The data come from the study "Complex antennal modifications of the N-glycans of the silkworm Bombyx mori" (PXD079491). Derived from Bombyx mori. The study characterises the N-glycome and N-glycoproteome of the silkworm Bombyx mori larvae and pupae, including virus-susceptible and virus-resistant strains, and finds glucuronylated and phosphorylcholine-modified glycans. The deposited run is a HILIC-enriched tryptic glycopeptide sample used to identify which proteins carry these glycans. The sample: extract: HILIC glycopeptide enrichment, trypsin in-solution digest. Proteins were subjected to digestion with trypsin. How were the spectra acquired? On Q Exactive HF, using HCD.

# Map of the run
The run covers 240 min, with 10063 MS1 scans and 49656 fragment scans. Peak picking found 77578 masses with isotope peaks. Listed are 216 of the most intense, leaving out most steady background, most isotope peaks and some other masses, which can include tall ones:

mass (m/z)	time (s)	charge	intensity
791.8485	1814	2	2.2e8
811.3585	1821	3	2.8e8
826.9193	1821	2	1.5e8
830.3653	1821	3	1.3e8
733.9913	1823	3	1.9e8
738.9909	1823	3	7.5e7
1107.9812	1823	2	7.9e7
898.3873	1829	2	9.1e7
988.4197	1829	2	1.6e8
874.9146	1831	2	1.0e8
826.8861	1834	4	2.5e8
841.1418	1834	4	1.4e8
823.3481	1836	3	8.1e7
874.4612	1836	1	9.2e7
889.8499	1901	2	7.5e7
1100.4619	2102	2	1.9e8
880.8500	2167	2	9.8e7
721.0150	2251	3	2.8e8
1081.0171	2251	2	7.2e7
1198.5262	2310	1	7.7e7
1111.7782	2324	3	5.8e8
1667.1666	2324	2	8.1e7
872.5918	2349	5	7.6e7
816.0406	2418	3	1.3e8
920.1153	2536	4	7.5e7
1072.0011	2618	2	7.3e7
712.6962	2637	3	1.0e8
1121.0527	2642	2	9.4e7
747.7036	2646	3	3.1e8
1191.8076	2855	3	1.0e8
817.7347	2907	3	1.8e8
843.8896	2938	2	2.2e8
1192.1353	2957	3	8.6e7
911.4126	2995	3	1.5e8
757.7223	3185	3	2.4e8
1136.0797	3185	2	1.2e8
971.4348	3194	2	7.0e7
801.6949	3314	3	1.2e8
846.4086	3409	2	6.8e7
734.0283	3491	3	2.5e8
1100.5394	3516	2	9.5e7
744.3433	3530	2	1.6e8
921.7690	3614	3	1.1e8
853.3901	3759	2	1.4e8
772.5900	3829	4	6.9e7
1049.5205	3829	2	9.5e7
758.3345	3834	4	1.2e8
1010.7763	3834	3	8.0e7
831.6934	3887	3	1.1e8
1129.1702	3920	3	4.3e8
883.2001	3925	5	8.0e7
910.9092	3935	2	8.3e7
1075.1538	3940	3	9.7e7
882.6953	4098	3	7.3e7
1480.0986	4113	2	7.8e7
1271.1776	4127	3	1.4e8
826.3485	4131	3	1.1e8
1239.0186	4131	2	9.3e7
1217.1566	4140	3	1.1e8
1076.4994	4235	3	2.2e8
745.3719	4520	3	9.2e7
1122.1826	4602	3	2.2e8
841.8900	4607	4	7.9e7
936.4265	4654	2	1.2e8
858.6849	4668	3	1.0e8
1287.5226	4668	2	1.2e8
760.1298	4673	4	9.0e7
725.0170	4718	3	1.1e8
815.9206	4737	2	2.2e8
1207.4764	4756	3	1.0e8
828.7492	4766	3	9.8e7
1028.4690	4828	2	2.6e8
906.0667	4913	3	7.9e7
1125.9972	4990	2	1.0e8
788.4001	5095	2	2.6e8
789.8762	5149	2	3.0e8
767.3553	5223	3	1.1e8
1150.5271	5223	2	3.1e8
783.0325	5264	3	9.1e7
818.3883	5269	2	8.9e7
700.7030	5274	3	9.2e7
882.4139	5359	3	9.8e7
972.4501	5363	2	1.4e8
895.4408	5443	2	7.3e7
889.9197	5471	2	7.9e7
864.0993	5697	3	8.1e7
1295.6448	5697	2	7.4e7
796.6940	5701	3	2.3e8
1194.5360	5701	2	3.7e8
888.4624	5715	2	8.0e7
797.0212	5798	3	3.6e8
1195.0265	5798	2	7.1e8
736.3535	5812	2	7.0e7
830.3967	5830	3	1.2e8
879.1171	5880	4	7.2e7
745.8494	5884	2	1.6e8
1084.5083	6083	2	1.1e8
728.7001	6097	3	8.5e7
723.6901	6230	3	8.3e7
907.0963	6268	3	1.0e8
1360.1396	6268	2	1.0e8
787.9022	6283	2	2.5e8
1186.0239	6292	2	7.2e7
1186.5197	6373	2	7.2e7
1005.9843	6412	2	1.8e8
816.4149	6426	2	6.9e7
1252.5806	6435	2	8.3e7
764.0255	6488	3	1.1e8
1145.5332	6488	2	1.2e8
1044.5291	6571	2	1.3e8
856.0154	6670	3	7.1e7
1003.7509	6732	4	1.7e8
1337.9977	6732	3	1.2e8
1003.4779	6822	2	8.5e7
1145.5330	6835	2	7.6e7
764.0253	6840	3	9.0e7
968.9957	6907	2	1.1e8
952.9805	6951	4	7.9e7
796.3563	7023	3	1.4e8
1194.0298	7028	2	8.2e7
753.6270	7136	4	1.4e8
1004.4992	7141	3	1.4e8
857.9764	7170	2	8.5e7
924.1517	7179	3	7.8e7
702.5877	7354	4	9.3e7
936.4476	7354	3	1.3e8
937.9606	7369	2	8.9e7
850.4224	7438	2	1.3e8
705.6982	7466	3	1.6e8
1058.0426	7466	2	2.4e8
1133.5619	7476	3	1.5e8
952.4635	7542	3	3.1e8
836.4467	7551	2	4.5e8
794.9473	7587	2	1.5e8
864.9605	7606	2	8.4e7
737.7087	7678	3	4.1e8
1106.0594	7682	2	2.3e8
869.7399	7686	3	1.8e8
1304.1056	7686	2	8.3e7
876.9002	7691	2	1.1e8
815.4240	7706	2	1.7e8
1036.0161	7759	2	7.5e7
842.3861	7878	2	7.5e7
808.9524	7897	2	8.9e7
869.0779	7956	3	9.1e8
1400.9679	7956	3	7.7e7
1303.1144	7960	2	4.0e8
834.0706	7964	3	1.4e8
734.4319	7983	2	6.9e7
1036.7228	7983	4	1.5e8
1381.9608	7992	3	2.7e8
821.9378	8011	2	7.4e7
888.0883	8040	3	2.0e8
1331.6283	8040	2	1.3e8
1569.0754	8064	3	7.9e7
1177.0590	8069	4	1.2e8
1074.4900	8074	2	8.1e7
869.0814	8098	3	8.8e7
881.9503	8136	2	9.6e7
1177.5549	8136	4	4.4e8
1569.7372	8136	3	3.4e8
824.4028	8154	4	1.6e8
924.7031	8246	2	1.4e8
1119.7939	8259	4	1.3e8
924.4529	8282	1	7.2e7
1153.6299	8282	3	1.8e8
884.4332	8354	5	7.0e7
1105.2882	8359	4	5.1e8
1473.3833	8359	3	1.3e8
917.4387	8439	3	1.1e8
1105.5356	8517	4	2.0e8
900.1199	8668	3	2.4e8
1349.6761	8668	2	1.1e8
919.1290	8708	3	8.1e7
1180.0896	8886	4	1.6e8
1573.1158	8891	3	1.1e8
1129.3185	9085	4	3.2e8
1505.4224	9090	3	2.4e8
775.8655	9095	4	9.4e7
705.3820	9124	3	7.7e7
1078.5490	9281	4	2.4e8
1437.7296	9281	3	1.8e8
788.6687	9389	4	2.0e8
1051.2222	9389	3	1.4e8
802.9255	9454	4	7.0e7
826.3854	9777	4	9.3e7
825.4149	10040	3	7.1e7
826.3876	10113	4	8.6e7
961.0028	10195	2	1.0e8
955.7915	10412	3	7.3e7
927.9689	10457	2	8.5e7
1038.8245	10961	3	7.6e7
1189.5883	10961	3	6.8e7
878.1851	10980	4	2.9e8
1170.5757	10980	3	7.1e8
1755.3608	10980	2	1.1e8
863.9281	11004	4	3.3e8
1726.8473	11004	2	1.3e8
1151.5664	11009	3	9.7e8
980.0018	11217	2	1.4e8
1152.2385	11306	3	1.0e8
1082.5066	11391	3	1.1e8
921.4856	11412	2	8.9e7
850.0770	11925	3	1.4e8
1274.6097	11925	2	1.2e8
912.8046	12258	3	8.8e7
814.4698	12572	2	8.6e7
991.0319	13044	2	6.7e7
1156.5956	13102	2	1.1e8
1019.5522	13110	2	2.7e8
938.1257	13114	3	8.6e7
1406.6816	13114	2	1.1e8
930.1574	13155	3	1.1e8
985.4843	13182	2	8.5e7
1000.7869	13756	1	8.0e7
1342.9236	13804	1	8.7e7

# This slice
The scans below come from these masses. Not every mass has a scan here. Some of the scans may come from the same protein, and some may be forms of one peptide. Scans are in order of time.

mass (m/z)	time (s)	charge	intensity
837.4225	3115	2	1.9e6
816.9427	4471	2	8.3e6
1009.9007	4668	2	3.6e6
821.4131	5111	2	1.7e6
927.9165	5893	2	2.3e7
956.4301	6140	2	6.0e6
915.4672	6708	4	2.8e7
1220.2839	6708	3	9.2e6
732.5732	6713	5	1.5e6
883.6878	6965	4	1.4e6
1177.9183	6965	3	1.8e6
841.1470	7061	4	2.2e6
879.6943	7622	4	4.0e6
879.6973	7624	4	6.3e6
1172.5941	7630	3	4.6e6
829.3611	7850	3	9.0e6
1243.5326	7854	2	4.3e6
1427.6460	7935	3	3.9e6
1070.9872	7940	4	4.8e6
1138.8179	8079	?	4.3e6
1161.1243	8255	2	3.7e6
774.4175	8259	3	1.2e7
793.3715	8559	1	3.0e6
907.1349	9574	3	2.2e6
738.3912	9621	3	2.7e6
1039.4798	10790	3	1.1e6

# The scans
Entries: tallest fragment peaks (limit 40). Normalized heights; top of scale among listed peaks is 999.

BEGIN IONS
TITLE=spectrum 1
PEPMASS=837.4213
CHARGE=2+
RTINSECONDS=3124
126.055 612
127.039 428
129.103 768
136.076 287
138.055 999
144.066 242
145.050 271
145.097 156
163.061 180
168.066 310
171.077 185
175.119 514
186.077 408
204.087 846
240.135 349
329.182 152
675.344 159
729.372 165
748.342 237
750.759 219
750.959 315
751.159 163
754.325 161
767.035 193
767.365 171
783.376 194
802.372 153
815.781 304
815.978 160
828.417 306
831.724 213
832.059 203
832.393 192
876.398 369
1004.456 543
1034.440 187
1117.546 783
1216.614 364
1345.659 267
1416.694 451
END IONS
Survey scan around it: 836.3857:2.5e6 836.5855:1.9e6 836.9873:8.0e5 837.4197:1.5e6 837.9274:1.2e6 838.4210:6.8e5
Labelled peaks: y1 +R = 175.119; y6 = 748.342; y7 +Q = 876.398; y8 +Q = 1004.456; y9 +L = 1117.546; y10 +V = 1216.614; y11 +E = 1345.659; y12 +A = 1416.694; b3 +EKA = 329.182; b2-H2O = 240.135; parent-H2O++ = 828.417
Rank 1: EKAEVLQQC[Carbamidomethyl]GEVQR, probability 0.98
Source protein: Vinculin (A0A8R2M8N6)

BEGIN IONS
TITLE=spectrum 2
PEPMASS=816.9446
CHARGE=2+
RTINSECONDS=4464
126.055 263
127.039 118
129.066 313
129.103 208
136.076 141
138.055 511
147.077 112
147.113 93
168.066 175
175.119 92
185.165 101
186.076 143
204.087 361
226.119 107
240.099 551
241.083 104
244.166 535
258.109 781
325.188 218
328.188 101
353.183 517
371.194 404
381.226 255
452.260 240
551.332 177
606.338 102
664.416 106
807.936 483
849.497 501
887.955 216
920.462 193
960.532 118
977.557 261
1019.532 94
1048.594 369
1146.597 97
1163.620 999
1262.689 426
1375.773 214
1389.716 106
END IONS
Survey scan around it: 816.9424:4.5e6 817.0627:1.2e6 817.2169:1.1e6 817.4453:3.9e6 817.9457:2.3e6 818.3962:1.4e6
Labelled peaks: y1 +K = 147.113; y2 +P = 244.166; y3 +H = 381.226; y4 +A = 452.260; y5 +V = 551.332; y6 +I = 664.416; y8 +GQ = 849.497; y9 +Q = 977.557; y10 +A = 1048.594; y11 +D = 1163.620; y12 +V = 1262.689; y13 +L = 1375.773; b2 +EQ = 258.109; b3 +L = 371.194; b13 = 1389.716; y1-H2O = 129.103; y9-NH3 = 960.532; y11-NH3 = 1146.597; b2-H2O = 240.099; b2-NH3 = 241.083; b3-H2O = 353.183; parent-H2O++ = 807.936; int(LVD) = 328.188
Rank 1: EQLVDAQGQIVAHPK, probability 0.99
Source protein: Chitin-binding type-2 domain-containing protein (101739926, A0A8R2AIH9)

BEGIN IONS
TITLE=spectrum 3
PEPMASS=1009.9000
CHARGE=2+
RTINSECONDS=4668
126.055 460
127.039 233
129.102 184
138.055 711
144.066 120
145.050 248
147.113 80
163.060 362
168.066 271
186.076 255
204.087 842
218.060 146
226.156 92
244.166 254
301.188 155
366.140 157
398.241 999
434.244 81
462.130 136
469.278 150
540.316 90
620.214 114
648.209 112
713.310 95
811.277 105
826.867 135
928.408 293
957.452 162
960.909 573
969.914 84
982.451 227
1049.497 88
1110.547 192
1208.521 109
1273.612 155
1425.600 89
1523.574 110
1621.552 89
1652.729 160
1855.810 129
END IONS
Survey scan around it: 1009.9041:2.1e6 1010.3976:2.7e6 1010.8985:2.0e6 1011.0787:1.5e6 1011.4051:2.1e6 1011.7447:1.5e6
Labelled peaks: y1 +K = 147.113; y2 +P = 244.166; y3 +G = 301.188; y4 +P = 398.241; y5 +A = 469.278; y6 +A = 540.316; y11 = 1208.521; b2 +GC[Carbamidomethyl] = 218.060; b4 +ED = 462.130; b5 +W = 648.209; b6 +Y = 811.277; b13 = 1621.552; y1-H2O = 129.102; y2-H2O = 226.156; y10-H3PO4 = 982.451; y11-H3PO4 = 1110.547; y12-H3PO4 = 1273.612; b13-H3PO4 = 1523.574; a5 = 620.214; parent-H3PO4++ = 960.909
Rank 1: GC[Carbamidomethyl]EDWYKDS[Phospho]EEAAPGPK, probability 0.90
Source protein: Chitin-binding type-2 domain-containing protein (101739926, A0A8R2AIH9)

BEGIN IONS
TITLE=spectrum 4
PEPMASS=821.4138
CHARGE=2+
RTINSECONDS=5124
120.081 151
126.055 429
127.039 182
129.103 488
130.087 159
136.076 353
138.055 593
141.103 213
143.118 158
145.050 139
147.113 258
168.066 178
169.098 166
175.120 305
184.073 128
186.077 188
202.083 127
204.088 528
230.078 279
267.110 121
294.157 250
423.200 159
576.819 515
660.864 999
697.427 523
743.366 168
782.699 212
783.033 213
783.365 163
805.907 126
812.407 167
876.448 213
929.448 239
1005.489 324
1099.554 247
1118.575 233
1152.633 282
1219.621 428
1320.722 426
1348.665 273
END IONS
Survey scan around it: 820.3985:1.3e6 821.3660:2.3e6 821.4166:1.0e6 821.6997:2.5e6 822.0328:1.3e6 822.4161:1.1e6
Labelled peaks: y1 +R = 175.120; y8 = 876.448; y9 +E = 1005.489; y10 +I = 1118.575; y11 +T = 1219.621; y12 +E = 1348.665; y13++ +H = 743.366; b3 +VGH = 294.157; b4 +E = 423.200; a2 = 129.103; parent-H2O++ = 812.407
Rank 1: VGHETIESSDDAILR, probability 0.99
Source protein: Vinculin (A0A8R2M8N6)

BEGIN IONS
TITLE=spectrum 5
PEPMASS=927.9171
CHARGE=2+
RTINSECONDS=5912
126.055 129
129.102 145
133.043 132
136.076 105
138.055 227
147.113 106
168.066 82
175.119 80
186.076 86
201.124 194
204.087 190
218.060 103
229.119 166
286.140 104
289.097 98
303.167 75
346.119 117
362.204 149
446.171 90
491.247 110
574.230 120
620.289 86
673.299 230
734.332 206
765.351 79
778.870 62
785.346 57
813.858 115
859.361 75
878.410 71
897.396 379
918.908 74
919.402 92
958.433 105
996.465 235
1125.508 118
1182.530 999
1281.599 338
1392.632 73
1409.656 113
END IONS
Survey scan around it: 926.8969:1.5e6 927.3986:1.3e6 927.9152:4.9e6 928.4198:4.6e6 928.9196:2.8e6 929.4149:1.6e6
Labelled peaks: y1 +K = 147.113; y3 +SQ = 362.204; y4 +E = 491.247; y5 +E = 620.289; y6 +N = 734.332; y7 +Y = 897.396; y8 +V = 996.465; y9 +E = 1125.508; y10 +G = 1182.530; y11 +V = 1281.599; y12 +Q = 1409.656; y13++ +C[Carbamidomethyl] = 785.346; y14++ +G = 813.858; b2 +DL = 229.119; b3 +G = 286.140; b4 +C[Carbamidomethyl] = 446.171; b5 +Q = 574.230; b6 +V = 673.299; b8 +GE = 859.361; b9 +V = 958.433; y1-H2O = 129.102; y12-NH3 = 1392.632; a2 = 201.124; parent-H2O++ = 918.908; parent-NH3++ = 919.402; int(GC[Carbamidomethyl]) = 218.060; int(C[Carbamidomethyl]Q) = 289.097; int(GC[Carbamidomethyl]Q) = 346.119; immonium C(cam) = 133.043; immonium Y = 136.076
Rank 1: DLGC[Carbamidomethyl]QVGEVYNEESQK, probability 0.99
Source protein: Chitin-binding type-2 domain-containing protein (101739926, A0A8R2AIH9)

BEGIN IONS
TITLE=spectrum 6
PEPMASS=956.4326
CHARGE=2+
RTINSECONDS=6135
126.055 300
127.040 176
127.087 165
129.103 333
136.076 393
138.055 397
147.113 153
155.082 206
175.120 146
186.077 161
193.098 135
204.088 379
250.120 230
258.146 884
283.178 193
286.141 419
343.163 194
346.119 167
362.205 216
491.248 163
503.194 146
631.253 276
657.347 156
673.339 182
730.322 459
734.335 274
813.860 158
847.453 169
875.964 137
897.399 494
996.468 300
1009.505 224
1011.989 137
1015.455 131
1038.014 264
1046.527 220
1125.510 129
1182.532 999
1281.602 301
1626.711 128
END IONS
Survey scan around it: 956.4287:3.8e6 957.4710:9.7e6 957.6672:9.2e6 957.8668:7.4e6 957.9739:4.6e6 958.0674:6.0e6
Against scan 5, this peptide measures about 57.03 Da heavier. Recurring here: that scan's y4, y6, y7, y8, y9, y10, y11 and y14++. Shifted by that mass: scan 5's b3 to 343.163, b4 to 503.194, b5 to 631.253, b6 to 730.322, b9 to 1015.455.
Labelled peaks: y1 +K = 147.113; y3 +SQ = 362.205; y4 +E = 491.248; y6 +NE = 734.335; y7 +Y = 897.399; y8 +V = 996.468; y9 +E = 1125.510; y10 +G = 1182.532; y11 +V = 1281.602; y14 +GC[Carbamidomethyl]Q = 1626.711; y14++ = 813.860; b2 +[Carbamidomethyl]-DL = 286.141; b3 +G = 343.163; b4 +C[Carbamidomethyl] = 503.194; b5 +Q = 631.253; b6 +V = 730.322; b9 +GEV = 1015.455; y1-H2O = 129.103; a2 = 258.146; int(GC[Carbamidomethyl]Q) = 346.119; immonium Y = 136.076
Rank 1: [Carbamidomethyl]-DLGC[Carbamidomethyl]QVGEVYNEESQK, probability 0.65 or D[Carbamidomethyl]LGC[Carbamidomethyl]QVGEVYNEESQK, probability 0.05
These differ only in where the modification sits.
Source protein: Chitin-binding type-2 domain-containing protein (101739926, A0A8R2AIH9), if the peptide is right

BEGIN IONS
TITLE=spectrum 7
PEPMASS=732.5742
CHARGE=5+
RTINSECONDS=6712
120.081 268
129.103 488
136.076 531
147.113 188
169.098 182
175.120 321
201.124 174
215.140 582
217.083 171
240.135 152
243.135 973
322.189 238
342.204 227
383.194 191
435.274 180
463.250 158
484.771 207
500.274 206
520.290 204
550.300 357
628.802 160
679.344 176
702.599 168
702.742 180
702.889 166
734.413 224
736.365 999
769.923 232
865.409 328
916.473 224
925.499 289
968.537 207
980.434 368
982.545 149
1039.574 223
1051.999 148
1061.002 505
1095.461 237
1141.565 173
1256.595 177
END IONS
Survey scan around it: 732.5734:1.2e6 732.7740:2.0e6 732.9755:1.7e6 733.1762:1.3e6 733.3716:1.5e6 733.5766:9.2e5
Labelled peaks: y1 +R = 175.120; y2 +F = 322.189; y3 +I = 435.274; y4 +D = 550.300; y5 +E = 679.344; y6 +G = 736.365; y7 +E = 865.409; y8 +D = 980.434; y9 +D = 1095.461; y19++ = 1061.002; b2 +LE = 243.135; b3 +V = 342.204; b5 +SA = 500.274; b16++ = 769.923; y19-H2O++ = 1051.999; a2 = 215.140; int(AP) = 169.098; int(DT) = 217.083; int(AAP) = 240.135; immonium F = 120.081
Rank 1: LEVSAPPRPPPPSAAAPPRPPPPADTDDEGEDIFR, probability 0.90
Source protein: Vinculin (A0A8R2M8N6)

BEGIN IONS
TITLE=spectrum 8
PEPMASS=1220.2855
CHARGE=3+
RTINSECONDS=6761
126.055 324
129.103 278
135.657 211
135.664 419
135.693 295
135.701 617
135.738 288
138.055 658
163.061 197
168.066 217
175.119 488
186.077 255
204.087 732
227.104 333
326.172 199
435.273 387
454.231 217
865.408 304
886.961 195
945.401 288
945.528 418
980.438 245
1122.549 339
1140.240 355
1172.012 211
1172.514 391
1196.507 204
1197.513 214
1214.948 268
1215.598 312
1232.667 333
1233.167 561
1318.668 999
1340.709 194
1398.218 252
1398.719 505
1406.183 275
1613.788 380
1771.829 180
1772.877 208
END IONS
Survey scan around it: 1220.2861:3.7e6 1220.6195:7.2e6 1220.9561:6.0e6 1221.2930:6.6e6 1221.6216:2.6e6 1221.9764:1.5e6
Same neutral mass as scan 7, in a different charge state. Recurring here: scan 7's y1, y3, y7 and y8.
Labelled peaks: y1 +R = 175.119; y3 +IF = 435.273; y7 = 865.408; y8 +D = 980.438; y10 +TD = 1196.507; y10 M+1 = 1197.513
Rank 1: LEVSAPPRPPPPSAAAPPRPPPPADTDDEGEDIFR, probability 0.60
Source protein: Vinculin (A0A8R2M8N6), if the peptide is right

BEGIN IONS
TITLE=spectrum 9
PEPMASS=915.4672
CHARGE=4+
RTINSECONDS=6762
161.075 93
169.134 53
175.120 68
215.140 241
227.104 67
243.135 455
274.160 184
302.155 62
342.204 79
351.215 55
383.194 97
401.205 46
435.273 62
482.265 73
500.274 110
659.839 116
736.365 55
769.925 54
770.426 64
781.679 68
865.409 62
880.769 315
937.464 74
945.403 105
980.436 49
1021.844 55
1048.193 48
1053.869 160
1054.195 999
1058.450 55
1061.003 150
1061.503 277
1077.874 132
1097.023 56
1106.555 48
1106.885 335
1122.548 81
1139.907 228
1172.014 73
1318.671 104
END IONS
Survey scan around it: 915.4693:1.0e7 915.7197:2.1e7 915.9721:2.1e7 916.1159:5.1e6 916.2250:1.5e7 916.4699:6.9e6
Same neutral mass as scan 7, at another charge. The peaks in common include that scan's b5, b16++, y1, y3, y6, y7, y8 and y19++.
Labelled peaks: y1 +R = 175.120; y3 +IF = 435.273; y6 +GED = 736.365; y7 +E = 865.409; y8 +D = 980.436; y19++ = 1061.003; y30+++ = 1053.869; y32+++ +SA = 1106.555; b2 +LE = 243.135; b3 +V = 342.204; b5 +SA = 500.274; b16++ = 769.925; b5-H2O = 482.265; a2 = 215.140; int(PPR) = 351.215; b16++ M+1 = 770.426; y19++ M+1 = 1061.503
Rank 1: LEVSAPPRPPPPSAAAPPRPPPPADTDDEGEDIFR, probability 0.90
Source protein: Vinculin (A0A8R2M8N6)

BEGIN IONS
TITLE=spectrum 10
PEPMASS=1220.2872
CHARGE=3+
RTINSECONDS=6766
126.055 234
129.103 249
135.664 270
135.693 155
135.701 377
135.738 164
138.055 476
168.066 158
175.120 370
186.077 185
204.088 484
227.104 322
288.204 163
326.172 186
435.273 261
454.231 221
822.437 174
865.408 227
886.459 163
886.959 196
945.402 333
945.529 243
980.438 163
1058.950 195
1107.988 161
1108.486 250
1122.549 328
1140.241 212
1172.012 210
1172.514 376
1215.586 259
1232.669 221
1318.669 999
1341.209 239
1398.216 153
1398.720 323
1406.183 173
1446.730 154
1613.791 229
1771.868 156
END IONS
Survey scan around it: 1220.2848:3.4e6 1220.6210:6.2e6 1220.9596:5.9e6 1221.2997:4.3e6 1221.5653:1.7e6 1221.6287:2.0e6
The same neutral mass as scan 9, at another charge and at about the same time. The peaks in common include that scan's y1, y3, y7 and y8.
Labelled peaks: y1 +R = 175.120; y3 +IF = 435.273; y7 = 865.408; y8 +D = 980.438
Rank 1: LEVSAPPRPPPPSAAAPPRPPPPADTDDEGEDIFR, probability 0.60
Source protein: Vinculin (A0A8R2M8N6), if the peptide is right

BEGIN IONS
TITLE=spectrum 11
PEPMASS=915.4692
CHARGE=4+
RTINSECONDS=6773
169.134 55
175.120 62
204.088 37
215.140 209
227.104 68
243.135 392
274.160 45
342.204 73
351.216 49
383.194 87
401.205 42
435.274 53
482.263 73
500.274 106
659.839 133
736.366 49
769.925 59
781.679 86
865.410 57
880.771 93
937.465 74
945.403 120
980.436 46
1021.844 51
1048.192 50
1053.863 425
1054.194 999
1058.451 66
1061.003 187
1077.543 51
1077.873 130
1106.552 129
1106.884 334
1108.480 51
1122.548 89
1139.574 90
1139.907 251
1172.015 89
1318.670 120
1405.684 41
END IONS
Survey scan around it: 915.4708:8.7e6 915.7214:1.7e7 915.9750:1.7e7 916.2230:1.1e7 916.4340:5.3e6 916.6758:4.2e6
Same precursor as scan 9 and at about the same time. Shared peaks include that scan's y1, y3, y6, y7, y8, y19++, y30+++ and y32+++.
Labelled peaks: y1 +R = 175.120; y3 +IF = 435.274; y6 +GED = 736.366; y7 +E = 865.410; y8 +D = 980.436; y19++ = 1061.003; y30+++ = 1053.863; y31+++ +A = 1077.543; y32+++ +S = 1106.552; y33+++ +V = 1139.574; b2 +LE = 243.135; b3 +V = 342.204; b5 +SA = 500.274; b16++ = 769.925; b5-H2O = 482.263; a2 = 215.140; int(PPR) = 351.216; y30+++ M+1 = 1054.194; y31+++ M+1 = 1077.873; y32+++ M+1 = 1106.884; y33+++ M+1 = 1139.907
Rank 1: LEVSAPPRPPPPSAAAPPRPPPPADTDDEGEDIFR, probability 0.90
Source protein: Vinculin (A0A8R2M8N6)

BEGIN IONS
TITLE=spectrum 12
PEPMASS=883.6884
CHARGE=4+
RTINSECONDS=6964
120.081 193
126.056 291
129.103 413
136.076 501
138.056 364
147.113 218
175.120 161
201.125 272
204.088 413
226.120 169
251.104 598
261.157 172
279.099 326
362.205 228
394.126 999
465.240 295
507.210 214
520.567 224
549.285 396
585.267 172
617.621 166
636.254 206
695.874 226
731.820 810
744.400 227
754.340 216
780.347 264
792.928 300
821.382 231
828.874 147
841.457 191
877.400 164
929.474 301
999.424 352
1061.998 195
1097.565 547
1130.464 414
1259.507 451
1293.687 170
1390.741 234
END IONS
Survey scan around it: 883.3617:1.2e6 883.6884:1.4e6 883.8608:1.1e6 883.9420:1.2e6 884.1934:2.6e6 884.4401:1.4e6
Labelled peaks: y1 +R = 175.120; y8 = 929.474; y8++ = 465.240; y10 +PA = 1097.565; y10++ = 549.285; y12 +PV = 1293.687; y13 +P = 1390.741; y13++ = 695.874; y14++ +P = 744.400; y15++ +P = 792.928; y16++ +P = 841.457; b14++ = 731.820; b15++ +P = 780.347; b16++ +P = 828.874; b17++ +P = 877.400; immonium Y = 136.076
Rank 1: AASEM[Oxidation]ESALGQHYAPPPPPPPPPVPAPVEDNLSR, probability 0.90
Source protein: Vinculin (A0A8R2M8N6)

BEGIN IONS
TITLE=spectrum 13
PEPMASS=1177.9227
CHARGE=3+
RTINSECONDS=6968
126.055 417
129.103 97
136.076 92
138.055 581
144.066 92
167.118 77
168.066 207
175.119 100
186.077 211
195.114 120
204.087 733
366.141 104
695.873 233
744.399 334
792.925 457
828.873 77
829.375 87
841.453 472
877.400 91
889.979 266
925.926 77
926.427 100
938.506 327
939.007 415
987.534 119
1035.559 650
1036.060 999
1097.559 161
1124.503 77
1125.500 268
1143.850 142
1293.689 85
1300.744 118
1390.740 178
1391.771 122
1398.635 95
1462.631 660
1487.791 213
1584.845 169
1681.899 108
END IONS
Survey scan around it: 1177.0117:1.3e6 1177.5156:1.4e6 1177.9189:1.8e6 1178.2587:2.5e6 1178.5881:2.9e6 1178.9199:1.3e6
Same neutral mass as scan 12, at another charge and at about the same time. Recurring here: that scan's y1, y10, y12, y13, y13++, y14++, y15++ and y16++.
Labelled peaks: y1 +R = 175.119; y10 = 1097.559; y12 +PV = 1293.689; y13 +P = 1390.740; y13++ = 695.873; y14 +P = 1487.791; y14++ = 744.399; y15 +P = 1584.845; y15++ = 792.925; y16 +P = 1681.899; y16++ = 841.453; y17++ +P = 889.979; y18++ +P = 938.506; y20++ +PP = 1035.559; b14 = 1462.631; b16++ +PP = 828.873; b17++ +P = 877.400; b18++ +P = 925.926; b14-CH4SO = 1398.635; int(PP-CO) = 167.118; int(PP) = 195.114; immonium Y = 136.076; b16++ M+1 = 829.375; b18++ M+1 = 926.427; y18++ M+1 = 939.007; y20++ M+1 = 1036.060
Rank 1: AASEM[Oxidation]ESALGQHYAPPPPPPPPPVPAPVEDNLSR, probability 0.90
Source protein: Vinculin (A0A8R2M8N6)

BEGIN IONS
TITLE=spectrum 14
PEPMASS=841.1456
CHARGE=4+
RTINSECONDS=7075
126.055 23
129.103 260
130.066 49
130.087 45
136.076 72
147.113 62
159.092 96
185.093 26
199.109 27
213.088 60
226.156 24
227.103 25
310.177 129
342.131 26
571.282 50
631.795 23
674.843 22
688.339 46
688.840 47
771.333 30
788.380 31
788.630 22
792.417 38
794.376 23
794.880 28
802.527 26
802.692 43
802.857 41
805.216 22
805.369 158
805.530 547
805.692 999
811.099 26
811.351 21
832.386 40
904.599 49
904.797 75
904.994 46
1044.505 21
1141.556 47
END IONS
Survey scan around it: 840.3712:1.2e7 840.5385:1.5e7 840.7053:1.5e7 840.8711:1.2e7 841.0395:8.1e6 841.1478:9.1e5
Labelled peaks: nothing assigned
Rank 1: not identified

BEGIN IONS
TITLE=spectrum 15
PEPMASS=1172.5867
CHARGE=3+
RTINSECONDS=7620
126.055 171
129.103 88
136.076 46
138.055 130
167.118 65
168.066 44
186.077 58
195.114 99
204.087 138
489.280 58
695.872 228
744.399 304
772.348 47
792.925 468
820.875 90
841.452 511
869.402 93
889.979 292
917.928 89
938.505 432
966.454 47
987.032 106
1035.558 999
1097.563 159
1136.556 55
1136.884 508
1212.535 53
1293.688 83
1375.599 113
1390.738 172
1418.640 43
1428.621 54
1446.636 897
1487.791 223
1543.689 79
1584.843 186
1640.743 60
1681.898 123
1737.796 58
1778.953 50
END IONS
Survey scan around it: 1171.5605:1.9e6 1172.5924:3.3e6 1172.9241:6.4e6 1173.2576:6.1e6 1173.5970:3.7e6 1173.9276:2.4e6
Against scan 12, the neutral mass is about 15.99 Da lighter. Recurring here: that scan's y10, y12, y13, y13++, y14++, y15++ and y16++. Shifted by that mass, divided by the ion's charge: that scan's b15++ to 772.348, b16++ to 820.875, b17++ to 869.402.
Labelled peaks: y4 = 489.280; y10 = 1097.563; y12 +PV = 1293.688; y13 +P = 1390.738; y13++ = 695.872; y14 +P = 1487.791; y14++ = 744.399; y15 +P = 1584.843; y15++ = 792.925; y16 +P = 1681.898; y16++ = 841.452; y17 +P = 1778.953; y17++ = 889.979; y18++ +P = 938.505; y19++ +P = 987.032; y20++ +P = 1035.558; b12 = 1212.535; b13 +Y = 1375.599; b14 +A = 1446.636; b15 +P = 1543.689; b15++ = 772.348; b16 +P = 1640.743; b16++ = 820.875; b17 +P = 1737.796; b17++ = 869.402; b18++ +P = 917.928; b19++ +P = 966.454; b14-H2O = 1428.621; a14 = 1418.640; int(PP-CO) = 167.118; int(PP) = 195.114; immonium Y = 136.076
Rank 1: AASEMESALGQHYAPPPPPPPPPVPAPVEDNLSR, probability 0.90
Source protein: Vinculin (A0A8R2M8N6)

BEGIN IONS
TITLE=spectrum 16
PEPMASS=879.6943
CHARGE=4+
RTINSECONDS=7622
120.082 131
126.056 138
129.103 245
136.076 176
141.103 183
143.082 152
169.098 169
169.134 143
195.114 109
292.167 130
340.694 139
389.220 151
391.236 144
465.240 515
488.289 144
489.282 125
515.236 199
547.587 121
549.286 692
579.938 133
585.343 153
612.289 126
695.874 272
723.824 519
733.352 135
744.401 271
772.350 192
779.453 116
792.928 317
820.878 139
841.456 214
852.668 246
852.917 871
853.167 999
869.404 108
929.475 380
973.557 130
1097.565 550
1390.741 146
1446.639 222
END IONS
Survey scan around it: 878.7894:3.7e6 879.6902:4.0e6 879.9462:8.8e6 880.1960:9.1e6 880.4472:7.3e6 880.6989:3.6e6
Same neutral mass as scan 15, at another charge and at about the same time. Shared peaks include that scan's b17++, y4, y10, y13, y13++, y14++, y15++ and y16++.
Labelled peaks: y4 = 489.282; y6 +ED = 733.352; y8 +PV = 929.475; y8++ = 465.240; y10 +PA = 1097.565; y10++ = 549.286; y13 +PPV = 1390.741; y13++ = 695.874; y14++ +P = 744.401; y15++ +P = 792.928; y16++ +P = 841.456; b2 +AA = 143.082; b14 = 1446.639; b14++ = 723.824; b15++ +P = 772.350; b16++ +P = 820.878; b17++ +P = 869.404; int(AP-CO) = 141.103; int(AP) = 169.098; int(PP) = 195.114; int(PPP) = 292.167; int(PPPP) = 389.220; int(PPPV) = 391.236; int(PPPPV) = 488.289; int(PPPPPV) = 585.343; immonium Y = 136.076
Rank 1: AASEMESALGQHYAPPPPPPPPPVPAPVEDNLSR, probability 0.90
Source protein: Vinculin (A0A8R2M8N6)

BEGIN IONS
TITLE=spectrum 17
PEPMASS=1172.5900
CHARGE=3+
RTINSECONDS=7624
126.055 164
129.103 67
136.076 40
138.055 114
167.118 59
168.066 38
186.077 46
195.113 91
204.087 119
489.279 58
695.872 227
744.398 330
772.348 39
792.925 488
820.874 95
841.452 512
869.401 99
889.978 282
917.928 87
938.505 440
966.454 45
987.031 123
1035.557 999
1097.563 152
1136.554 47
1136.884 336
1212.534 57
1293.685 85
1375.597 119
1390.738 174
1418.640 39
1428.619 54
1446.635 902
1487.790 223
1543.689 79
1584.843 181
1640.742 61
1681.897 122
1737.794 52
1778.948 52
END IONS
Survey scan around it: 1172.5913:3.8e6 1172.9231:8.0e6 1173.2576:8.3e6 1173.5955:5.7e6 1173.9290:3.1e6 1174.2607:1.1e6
The same neutral mass as scan 16, at another charge and at about the same time. Shared peaks include that scan's b17++, y4, y10, y13, y13++, y14++, y15++ and y16++.
Labelled peaks: y4 = 489.279; y10 = 1097.563; y12 +PV = 1293.685; y13 +P = 1390.738; y13++ = 695.872; y14 +P = 1487.790; y14++ = 744.398; y15 +P = 1584.843; y15++ = 792.925; y16 +P = 1681.897; y16++ = 841.452; y17 +P = 1778.948; y17++ = 889.978; y18++ +P = 938.505; y19++ +P = 987.031; y20++ +P = 1035.557; b12 = 1212.534; b13 +Y = 1375.597; b14 +A = 1446.635; b15 +P = 1543.689; b15++ = 772.348; b16 +P = 1640.742; b16++ = 820.874; b17 +P = 1737.794; b17++ = 869.401; b18++ +P = 917.928; b19++ +P = 966.454; b14-H2O = 1428.619; a14 = 1418.640; int(PP-CO) = 167.118; int(PP) = 195.113; immonium Y = 136.076
Rank 1: AASEMESALGQHYAPPPPPPPPPVPAPVEDNLSR, probability 0.90
Source protein: Vinculin (A0A8R2M8N6)

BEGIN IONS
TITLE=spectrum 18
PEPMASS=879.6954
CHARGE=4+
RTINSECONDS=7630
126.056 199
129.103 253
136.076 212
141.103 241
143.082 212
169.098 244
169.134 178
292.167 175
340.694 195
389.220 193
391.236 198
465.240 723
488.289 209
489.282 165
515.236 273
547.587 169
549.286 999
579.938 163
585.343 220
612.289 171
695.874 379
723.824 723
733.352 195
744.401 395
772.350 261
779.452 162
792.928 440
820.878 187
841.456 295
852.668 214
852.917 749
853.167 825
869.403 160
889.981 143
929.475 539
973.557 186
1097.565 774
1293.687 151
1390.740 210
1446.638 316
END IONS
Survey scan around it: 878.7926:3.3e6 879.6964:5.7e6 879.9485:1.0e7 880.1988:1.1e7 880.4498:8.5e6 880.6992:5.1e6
Same neutral mass as scan 17, in a different charge state and at about the same time. Shared peaks include that scan's y10, y12, y13, y13++, y14++, y15++, y16++ and y17++.
Labelled peaks: y4 = 489.282; y6 +ED = 733.352; y8 +PV = 929.475; y8++ = 465.240; y10 +PA = 1097.565; y10++ = 549.286; y12 +PV = 1293.687; y13 +P = 1390.740; y13++ = 695.874; y14++ +P = 744.401; y15++ +P = 792.928; y16++ +P = 841.456; y17++ +P = 889.981; b2 +AA = 143.082; b14 = 1446.638; b14++ = 723.824; b15++ +P = 772.350; b16++ +P = 820.878; b17++ +P = 869.403; int(AP-CO) = 141.103; int(AP) = 169.098; int(PPP) = 292.167; int(PPPP) = 389.220; int(PPPV) = 391.236; int(PPPPV) = 488.289; int(PPPPPV) = 585.343; immonium Y = 136.076
Rank 1: AASEMESALGQHYAPPPPPPPPPVPAPVEDNLSR, probability 0.90
Source protein: Vinculin (A0A8R2M8N6)

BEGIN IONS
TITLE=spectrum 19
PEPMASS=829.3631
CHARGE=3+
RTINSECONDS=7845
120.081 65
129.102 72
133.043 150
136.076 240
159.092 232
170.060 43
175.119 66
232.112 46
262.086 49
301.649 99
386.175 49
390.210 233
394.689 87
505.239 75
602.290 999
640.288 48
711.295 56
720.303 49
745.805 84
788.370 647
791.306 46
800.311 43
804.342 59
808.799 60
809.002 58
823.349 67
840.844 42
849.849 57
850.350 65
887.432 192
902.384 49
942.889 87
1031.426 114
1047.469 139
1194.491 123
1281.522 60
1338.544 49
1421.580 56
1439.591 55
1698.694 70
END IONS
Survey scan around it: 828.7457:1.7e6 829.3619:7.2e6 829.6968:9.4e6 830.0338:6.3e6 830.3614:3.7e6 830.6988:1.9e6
Labelled peaks: y1 +R = 175.119; y4 +SAG = 390.210; y5 +D = 505.239; y6 +P = 602.290; y6++ = 301.649; y7 +W = 788.370; y7++ = 394.689; y8 +V = 887.432; y9 +C[Carbamidomethyl] = 1047.469; y15++ = 850.350; b2 +C[Carbamidomethyl]T = 262.086; b6 = 640.288; b8 +FD = 902.384; b9 +E = 1031.426; b10 +Y = 1194.491; b11 +S = 1281.522; b12 +G = 1338.544; b13 +T = 1439.591; b13++ = 720.303; b14++ +C[Carbamidomethyl] = 800.311; b15 +V = 1698.694; b15++ = 849.849; b16++ +W = 942.889; y7-NH3++ = 386.175; b13-H2O = 1421.580; b13-H2O++ = 711.295; b14-H2O++ = 791.306; b15-H2O++ = 840.844; a1 = 133.043; parent-H2O+++ = 823.349; immonium F = 120.081; immonium Y = 136.076; immonium W = 159.092
Rank 1: C[Carbamidomethyl]TAGLHFDEYSGTC[Carbamidomethyl]VWPDSAGR, probability 0.99
Source protein: Chitin-binding type-2 domain-containing protein (101739926, A0A8R2AIH9)

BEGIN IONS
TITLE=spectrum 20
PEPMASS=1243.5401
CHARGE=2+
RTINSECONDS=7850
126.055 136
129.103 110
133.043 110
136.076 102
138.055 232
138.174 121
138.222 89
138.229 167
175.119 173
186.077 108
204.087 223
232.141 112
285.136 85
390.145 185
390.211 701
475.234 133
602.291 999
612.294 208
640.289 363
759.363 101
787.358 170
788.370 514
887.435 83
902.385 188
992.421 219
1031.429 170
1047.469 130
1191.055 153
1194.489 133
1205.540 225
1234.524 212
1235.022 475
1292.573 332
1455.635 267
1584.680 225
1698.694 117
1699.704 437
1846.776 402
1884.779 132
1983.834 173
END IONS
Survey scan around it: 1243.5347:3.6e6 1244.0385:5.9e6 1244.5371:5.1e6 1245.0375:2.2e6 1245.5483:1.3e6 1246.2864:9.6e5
Same neutral mass as scan 19, at another charge and at about the same time. The peaks in common include scan 19's b10, b15, y1, y4, y6, y7, y8 and y9.
Labelled peaks: y1 +R = 175.119; y2 +G = 232.141; y4 +SA = 390.211; y6 +PD = 602.291; y7 +W = 788.370; y8 +V = 887.435; y9 +C[Carbamidomethyl] = 1047.469; y11 +GT = 1205.540; y12 +S = 1292.573; y13 +Y = 1455.635; y14 +E = 1584.680; y15 +D = 1699.704; y16 +F = 1846.776; y17 +H = 1983.834; y17++ = 992.421; b4 = 390.145; b6 +LH = 640.289; b7 +F = 787.358; b8 +D = 902.385; b9 +E = 1031.429; b10 +Y = 1194.489; b15 = 1698.694; b16 +W = 1884.779; a1 = 133.043; a6 = 612.294; a7 = 759.363; parent-H2O++ = 1234.524; parent-NH3++ = 1235.022; int(HF) = 285.136; immonium Y = 136.076
Rank 1: C[Carbamidomethyl]TAGLHFDEYSGTC[Carbamidomethyl]VWPDSAGR, probability 0.99
Source protein: Chitin-binding type-2 domain-containing protein (101739926, A0A8R2AIH9)

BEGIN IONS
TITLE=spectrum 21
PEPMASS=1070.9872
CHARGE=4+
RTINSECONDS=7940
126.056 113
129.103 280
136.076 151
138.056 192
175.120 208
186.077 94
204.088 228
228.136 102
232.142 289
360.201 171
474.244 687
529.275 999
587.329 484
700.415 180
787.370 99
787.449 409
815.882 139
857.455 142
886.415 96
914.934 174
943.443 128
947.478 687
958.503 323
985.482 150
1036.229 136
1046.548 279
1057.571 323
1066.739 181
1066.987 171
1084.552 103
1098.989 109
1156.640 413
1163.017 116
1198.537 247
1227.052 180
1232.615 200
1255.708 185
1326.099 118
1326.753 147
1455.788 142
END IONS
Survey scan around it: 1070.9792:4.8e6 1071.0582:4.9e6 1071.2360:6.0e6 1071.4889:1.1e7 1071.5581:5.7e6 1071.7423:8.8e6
Labelled peaks: y1 +R = 175.120; y2 +G = 232.142; y3 +Q = 360.201; y4 +N = 474.244; y5 +L = 587.329; y6 +L = 700.415; y7 +S = 787.449; y8 +C[Carbamidomethyl] = 947.478; y9 +V = 1046.548; y11 +GE = 1232.615; y14++ +PDE = 787.370; y15++ +G = 815.882; y17++ +PT = 914.934; y18++ +G = 943.443; b18++ = 1098.989; b19++ +Q = 1163.017; b20++ +A = 1198.537; b21++ +G = 1227.052; b23++ +PT = 1326.099; parent-NH3++++ = 1066.739; immonium Y = 136.076; parent-NH3++++ M+1 = 1066.987
Rank 1: KIDIDQYNEDNFKEDEAEQAGPTGPDEGEVC[Carbamidomethyl]SLLNQGR, probability 0.90
Source protein: Actin-related protein 2/3 complex subunit 5 (A0A8R1WJC0)
Apparently also in the isolation window: INNAC[Carbamidomethyl]LEAVVVTNTIPQER, charge 2, m/z 1071.06; its peaks: b2 = 228.136; y4 = 529.275; y7 = 857.455; b8 = 886.415; y8 = 958.503; b9 = 985.482; y9 = 1057.571; b10 = 1084.552; y10 = 1156.640; y11 = 1255.708; y12 = 1326.753; y13 = 1455.788

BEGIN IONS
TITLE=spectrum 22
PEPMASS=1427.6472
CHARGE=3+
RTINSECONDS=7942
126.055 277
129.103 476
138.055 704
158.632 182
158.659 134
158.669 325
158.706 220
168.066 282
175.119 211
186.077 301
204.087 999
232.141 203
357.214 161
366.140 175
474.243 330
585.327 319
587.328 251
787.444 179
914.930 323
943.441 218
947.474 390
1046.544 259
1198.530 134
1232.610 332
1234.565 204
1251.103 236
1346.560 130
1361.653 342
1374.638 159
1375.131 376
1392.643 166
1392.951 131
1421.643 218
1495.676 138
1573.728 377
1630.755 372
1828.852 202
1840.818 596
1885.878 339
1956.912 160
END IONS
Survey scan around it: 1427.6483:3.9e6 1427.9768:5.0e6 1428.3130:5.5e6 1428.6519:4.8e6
Same neutral mass as scan 21, at another charge and at about the same time. Recurring here: that scan's y4, y5, y7, y8, y9, y11, y17++ and y18++.
Labelled peaks: y1 +R = 175.119; y2 +G = 232.141; y4 +NQ = 474.243; y5 +L = 587.328; y7 +SL = 787.444; y8 +C[Carbamidomethyl] = 947.474; y9 +V = 1046.544; y11 +GE = 1232.610; y12 +E = 1361.653; y14 +PD = 1573.728; y15 +G = 1630.755; y17 +PT = 1828.852; y17++ = 914.930; y18 +G = 1885.878; y18++ = 943.441; y19 +A = 1956.912; b3 +KID = 357.214; b5 +ID = 585.327; b10 = 1234.565; b12 +NF = 1495.676; b20++ = 1198.530; parent-H2O+++ = 1421.643
Rank 1: KIDIDQYNEDNFKEDEAEQAGPTGPDEGEVC[Carbamidomethyl]SLLNQGR, probability 0.90
Source protein: Actin-related protein 2/3 complex subunit 5 (A0A8R1WJC0)

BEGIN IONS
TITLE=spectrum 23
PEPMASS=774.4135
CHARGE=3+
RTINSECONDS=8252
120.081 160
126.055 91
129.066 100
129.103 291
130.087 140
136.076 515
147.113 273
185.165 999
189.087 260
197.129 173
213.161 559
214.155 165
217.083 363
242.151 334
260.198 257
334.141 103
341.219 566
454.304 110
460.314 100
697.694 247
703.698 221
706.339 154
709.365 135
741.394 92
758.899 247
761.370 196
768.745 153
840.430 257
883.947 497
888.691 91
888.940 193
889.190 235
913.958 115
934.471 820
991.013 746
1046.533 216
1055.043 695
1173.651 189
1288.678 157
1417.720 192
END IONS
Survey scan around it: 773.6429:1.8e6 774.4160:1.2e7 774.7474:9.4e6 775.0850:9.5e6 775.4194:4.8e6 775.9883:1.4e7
Labelled peaks: y1 +K = 147.113; y2 +L = 260.198; y4 +TV = 460.314; y11 = 1173.651; y12 +D = 1288.678; y13 +E = 1417.720; y13++ = 709.365; y14++ +V = 758.899; y15++ +Y = 840.430; y16++ +S = 883.947; y17++ +T = 934.471; y18++ +L = 991.013; y19++ +Q = 1055.043; y19+++ = 703.698; y20+++ +L = 741.394; b2 +VL = 213.161; b3 +Q = 341.219; b4 +L = 454.304; y1-H2O = 129.103; y1-NH3 = 130.087; y19-NH3++ = 1046.533; a2 = 185.165; parent-NH3+++ = 768.745; int(TS) = 189.087; int(LQ-CO) = 214.155; int(LQ) = 242.151; immonium Y = 136.076
Rank 1: VLQLTSYVEDGGEKDNITVLK, probability 0.99
Source protein: Vinculin (A0A8R2M8N6)

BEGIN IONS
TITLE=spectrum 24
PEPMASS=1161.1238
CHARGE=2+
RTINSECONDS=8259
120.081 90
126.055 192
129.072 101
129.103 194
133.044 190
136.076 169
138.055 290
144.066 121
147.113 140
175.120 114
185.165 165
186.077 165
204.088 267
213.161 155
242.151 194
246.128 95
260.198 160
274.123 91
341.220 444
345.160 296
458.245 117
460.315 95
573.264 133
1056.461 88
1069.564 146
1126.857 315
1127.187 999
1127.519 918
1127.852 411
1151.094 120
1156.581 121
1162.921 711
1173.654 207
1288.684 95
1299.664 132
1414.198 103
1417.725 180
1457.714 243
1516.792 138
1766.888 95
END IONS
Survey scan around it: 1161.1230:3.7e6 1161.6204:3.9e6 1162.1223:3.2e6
Same neutral mass as scan 23, in a different charge state and at about the same time. The peaks in common include that scan's b2, b3, y1, y2, y4, y11, y12 and y13.
Labelled peaks: y1 +K = 147.113; y2 +L = 260.198; y4 +TV = 460.315; y11 = 1173.654; y12 +D = 1288.684; y13 +E = 1417.725; y14 +V = 1516.792; y16 +SY = 1766.888; b2 +VL = 213.161; b3 +Q = 341.220; y1-H2O = 129.103; a2 = 185.165; immonium Y = 136.076
Rank 1: VLQLTSYVEDGGEKDNITVLK, probability 0.99
Source protein: Vinculin (A0A8R2M8N6)

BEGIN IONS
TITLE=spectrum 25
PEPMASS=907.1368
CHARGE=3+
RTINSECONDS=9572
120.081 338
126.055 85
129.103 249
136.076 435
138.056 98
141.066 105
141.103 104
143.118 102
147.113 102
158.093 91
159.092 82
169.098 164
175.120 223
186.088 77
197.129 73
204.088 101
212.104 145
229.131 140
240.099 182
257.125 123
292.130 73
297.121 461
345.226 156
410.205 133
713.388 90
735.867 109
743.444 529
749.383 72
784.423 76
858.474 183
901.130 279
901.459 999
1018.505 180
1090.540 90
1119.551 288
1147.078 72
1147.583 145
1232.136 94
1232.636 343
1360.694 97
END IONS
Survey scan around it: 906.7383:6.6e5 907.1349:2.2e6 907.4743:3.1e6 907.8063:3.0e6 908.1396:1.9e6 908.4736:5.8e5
Labelled peaks: nothing assigned
Rank 1: unidentified

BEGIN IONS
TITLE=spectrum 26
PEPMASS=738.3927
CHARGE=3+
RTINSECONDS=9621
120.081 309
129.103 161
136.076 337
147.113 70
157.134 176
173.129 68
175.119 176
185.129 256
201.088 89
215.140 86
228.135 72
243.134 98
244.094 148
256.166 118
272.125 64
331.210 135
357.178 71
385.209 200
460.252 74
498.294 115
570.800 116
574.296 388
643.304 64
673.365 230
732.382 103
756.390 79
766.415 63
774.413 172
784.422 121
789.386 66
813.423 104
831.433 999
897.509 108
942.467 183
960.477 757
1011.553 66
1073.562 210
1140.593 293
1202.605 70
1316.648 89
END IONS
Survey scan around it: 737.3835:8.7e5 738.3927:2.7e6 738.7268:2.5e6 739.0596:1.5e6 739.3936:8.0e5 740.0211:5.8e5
Labelled peaks: y1 +R = 175.119; y3 +GV = 331.210; y4 +E = 460.252; y5 +N = 574.296; y6 +V = 673.365; y7 +T = 774.413; y8 +G = 831.433; y9 +E = 960.477; y10 +L = 1073.562; y11 +E = 1202.605; y12 +N = 1316.648; b2 +LA = 185.129; b3 +A = 256.166; b4 +E = 385.209; b5 +L = 498.294; b8 +GTQ = 784.422; b9 +L = 897.509; b10 +N = 1011.553; b11 +E = 1140.593; y8-H2O = 813.423; y9-H2O = 942.467; b8-H2O = 766.415; a2 = 157.134; parent-H2O+++ = 732.382; int(AE) = 201.088; int(EL-CO) = 215.140; int(LN) = 228.135; int(EL) = 243.134; int(NE) = 244.094; int(AAE) = 272.125; int(LNE) = 357.178
Rank 1: LAAELGTQLNELEGTVNEGVR, probability 0.99
Source protein: Vinculin (A0A8R2M8N6)

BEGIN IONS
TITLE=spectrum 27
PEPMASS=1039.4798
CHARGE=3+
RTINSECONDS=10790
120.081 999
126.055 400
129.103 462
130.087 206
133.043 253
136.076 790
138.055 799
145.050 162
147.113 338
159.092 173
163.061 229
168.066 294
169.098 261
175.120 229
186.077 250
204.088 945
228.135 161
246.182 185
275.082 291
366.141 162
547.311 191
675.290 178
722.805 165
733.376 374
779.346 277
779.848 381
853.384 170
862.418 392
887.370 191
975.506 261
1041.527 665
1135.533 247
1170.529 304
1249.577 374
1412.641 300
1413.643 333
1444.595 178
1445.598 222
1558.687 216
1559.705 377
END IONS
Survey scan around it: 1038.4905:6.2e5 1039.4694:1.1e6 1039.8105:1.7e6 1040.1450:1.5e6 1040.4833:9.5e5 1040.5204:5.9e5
Labelled peaks: y1 +K = 147.113; y2 +V = 246.182; y5 +ATE = 547.311; y7 +GE = 733.376; y8 +E = 862.418; y9 +I = 975.506; y10 +C[Carbamidomethyl] = 1135.533; y11 +N = 1249.577; y12 +Y = 1412.641; y13 +F = 1559.705; b6 = 675.290; b8 +PD = 887.370; b11 +PSV = 1170.529; b13 +C[Carbamidomethyl]N = 1444.595; b13++ = 722.805; b14++ +I = 779.346; y1-H2O = 129.103; y1-NH3 = 130.087; parent++ = 1558.687; int(NI) = 228.135; int(C[Carbamidomethyl]N) = 275.082; immonium F = 120.081; immonium C(cam) = 133.043; immonium Y = 136.076; b14++ M+1 = 779.848; y12 M+1 = 1413.643; b13 M+1 = 1445.598
Rank 1: N[Deamidated]GFFAHPDPSVC[Carbamidomethyl]NIFYNC[Carbamidomethyl]IEGEATEVK, probability 0.85
Source protein: Chitin-binding type-2 domain-containing protein (101739926, A0A8R2AIH9)

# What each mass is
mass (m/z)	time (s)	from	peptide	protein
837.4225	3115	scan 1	EKAEVLQQC[Carbamidomethyl]GEVQR	Vinculin (A0A8R2M8N6)
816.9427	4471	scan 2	EQLVDAQGQIVAHPK	Chitin-binding type-2 domain-containing protein (A0A8R2AIH9)
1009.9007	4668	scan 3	GC[Carbamidomethyl]EDWYKDS[Phospho]EEAAPGPK	Chitin-binding type-2 domain-containing protein (A0A8R2AIH9)
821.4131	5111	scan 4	VGHETIESSDDAILR	Vinculin (A0A8R2M8N6)
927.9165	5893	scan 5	DLGC[Carbamidomethyl]QVGEVYNEESQK	Chitin-binding type-2 domain-containing protein (A0A8R2AIH9)
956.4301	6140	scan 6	[Carbamidomethyl]-DLGC[Carbamidomethyl]QVGEVYNEESQK (uncertain)	Chitin-binding type-2 domain-containing protein (A0A8R2AIH9), if the peptide is right
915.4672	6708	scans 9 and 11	LEVSAPPRPPPPSAAAPPRPPPPADTDDEGEDIFR	Vinculin (A0A8R2M8N6)
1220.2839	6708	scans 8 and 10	LEVSAPPRPPPPSAAAPPRPPPPADTDDEGEDIFR (uncertain)	Vinculin (A0A8R2M8N6), if the peptide is right
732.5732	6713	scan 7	LEVSAPPRPPPPSAAAPPRPPPPADTDDEGEDIFR	Vinculin (A0A8R2M8N6)
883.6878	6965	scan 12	AASEM[Oxidation]ESALGQHYAPPPPPPPPPVPAPVEDNLSR	Vinculin (A0A8R2M8N6)
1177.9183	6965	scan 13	AASEM[Oxidation]ESALGQHYAPPPPPPPPPVPAPVEDNLSR	Vinculin (A0A8R2M8N6)
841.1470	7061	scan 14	unknown	-
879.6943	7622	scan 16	AASEMESALGQHYAPPPPPPPPPVPAPVEDNLSR	Vinculin (A0A8R2M8N6)
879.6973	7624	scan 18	AASEMESALGQHYAPPPPPPPPPVPAPVEDNLSR	Vinculin (A0A8R2M8N6)
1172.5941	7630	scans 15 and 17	AASEMESALGQHYAPPPPPPPPPVPAPVEDNLSR	Vinculin (A0A8R2M8N6)
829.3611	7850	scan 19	C[Carbamidomethyl]TAGLHFDEYSGTC[Carbamidomethyl]VWPDSAGR	Chitin-binding type-2 domain-containing protein (A0A8R2AIH9)
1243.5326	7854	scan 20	C[Carbamidomethyl]TAGLHFDEYSGTC[Carbamidomethyl]VWPDSAGR	Chitin-binding type-2 domain-containing protein (A0A8R2AIH9)
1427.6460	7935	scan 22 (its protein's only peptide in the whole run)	KIDIDQYNEDNFKEDEAEQAGPTGPDEGEVC[Carbamidomethyl]SLLNQGR	Actin-related protein 2/3 complex subunit 5 (A0A8R1WJC0) (rests on one peptide)
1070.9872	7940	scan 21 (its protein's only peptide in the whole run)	KIDIDQYNEDNFKEDEAEQAGPTGPDEGEVC[Carbamidomethyl]SLLNQGR	Actin-related protein 2/3 complex subunit 5 (A0A8R1WJC0) (rests on one peptide)
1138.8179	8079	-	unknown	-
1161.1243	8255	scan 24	VLQLTSYVEDGGEKDNITVLK	Vinculin (A0A8R2M8N6)
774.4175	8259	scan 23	VLQLTSYVEDGGEKDNITVLK	Vinculin (A0A8R2M8N6)
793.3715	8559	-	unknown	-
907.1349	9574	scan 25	unknown	-
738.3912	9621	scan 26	LAAELGTQLNELEGTVNEGVR	Vinculin (A0A8R2M8N6)
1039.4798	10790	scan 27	N[Deamidated]GFFAHPDPSVC[Carbamidomethyl]NIFYNC[Carbamidomethyl]IEGEATEVK	Chitin-binding type-2 domain-containing protein (A0A8R2AIH9)

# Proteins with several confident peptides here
- Scans 1, 4, 7, 9, 11, 12, 13, 15, 16, 17, 18, 23, 24 and 26: 6 peptides of Vinculin (A0A8R2M8N6). These scans cover residues 56-70, 246-266, 351-371, 427-440, 715-748 and 753-787 of its 965 residues. Scans 8 and 10 may belong here too.
- Scans 2, 3, 5, 19, 20 and 27: 5 peptides of Chitin-binding type-2 domain-containing protein (101739926, A0A8R2AIH9). These scans cover residues 92-140, 159-173, 194-209 and 218-234 of its 237 residues. Scan 6 may belong here too.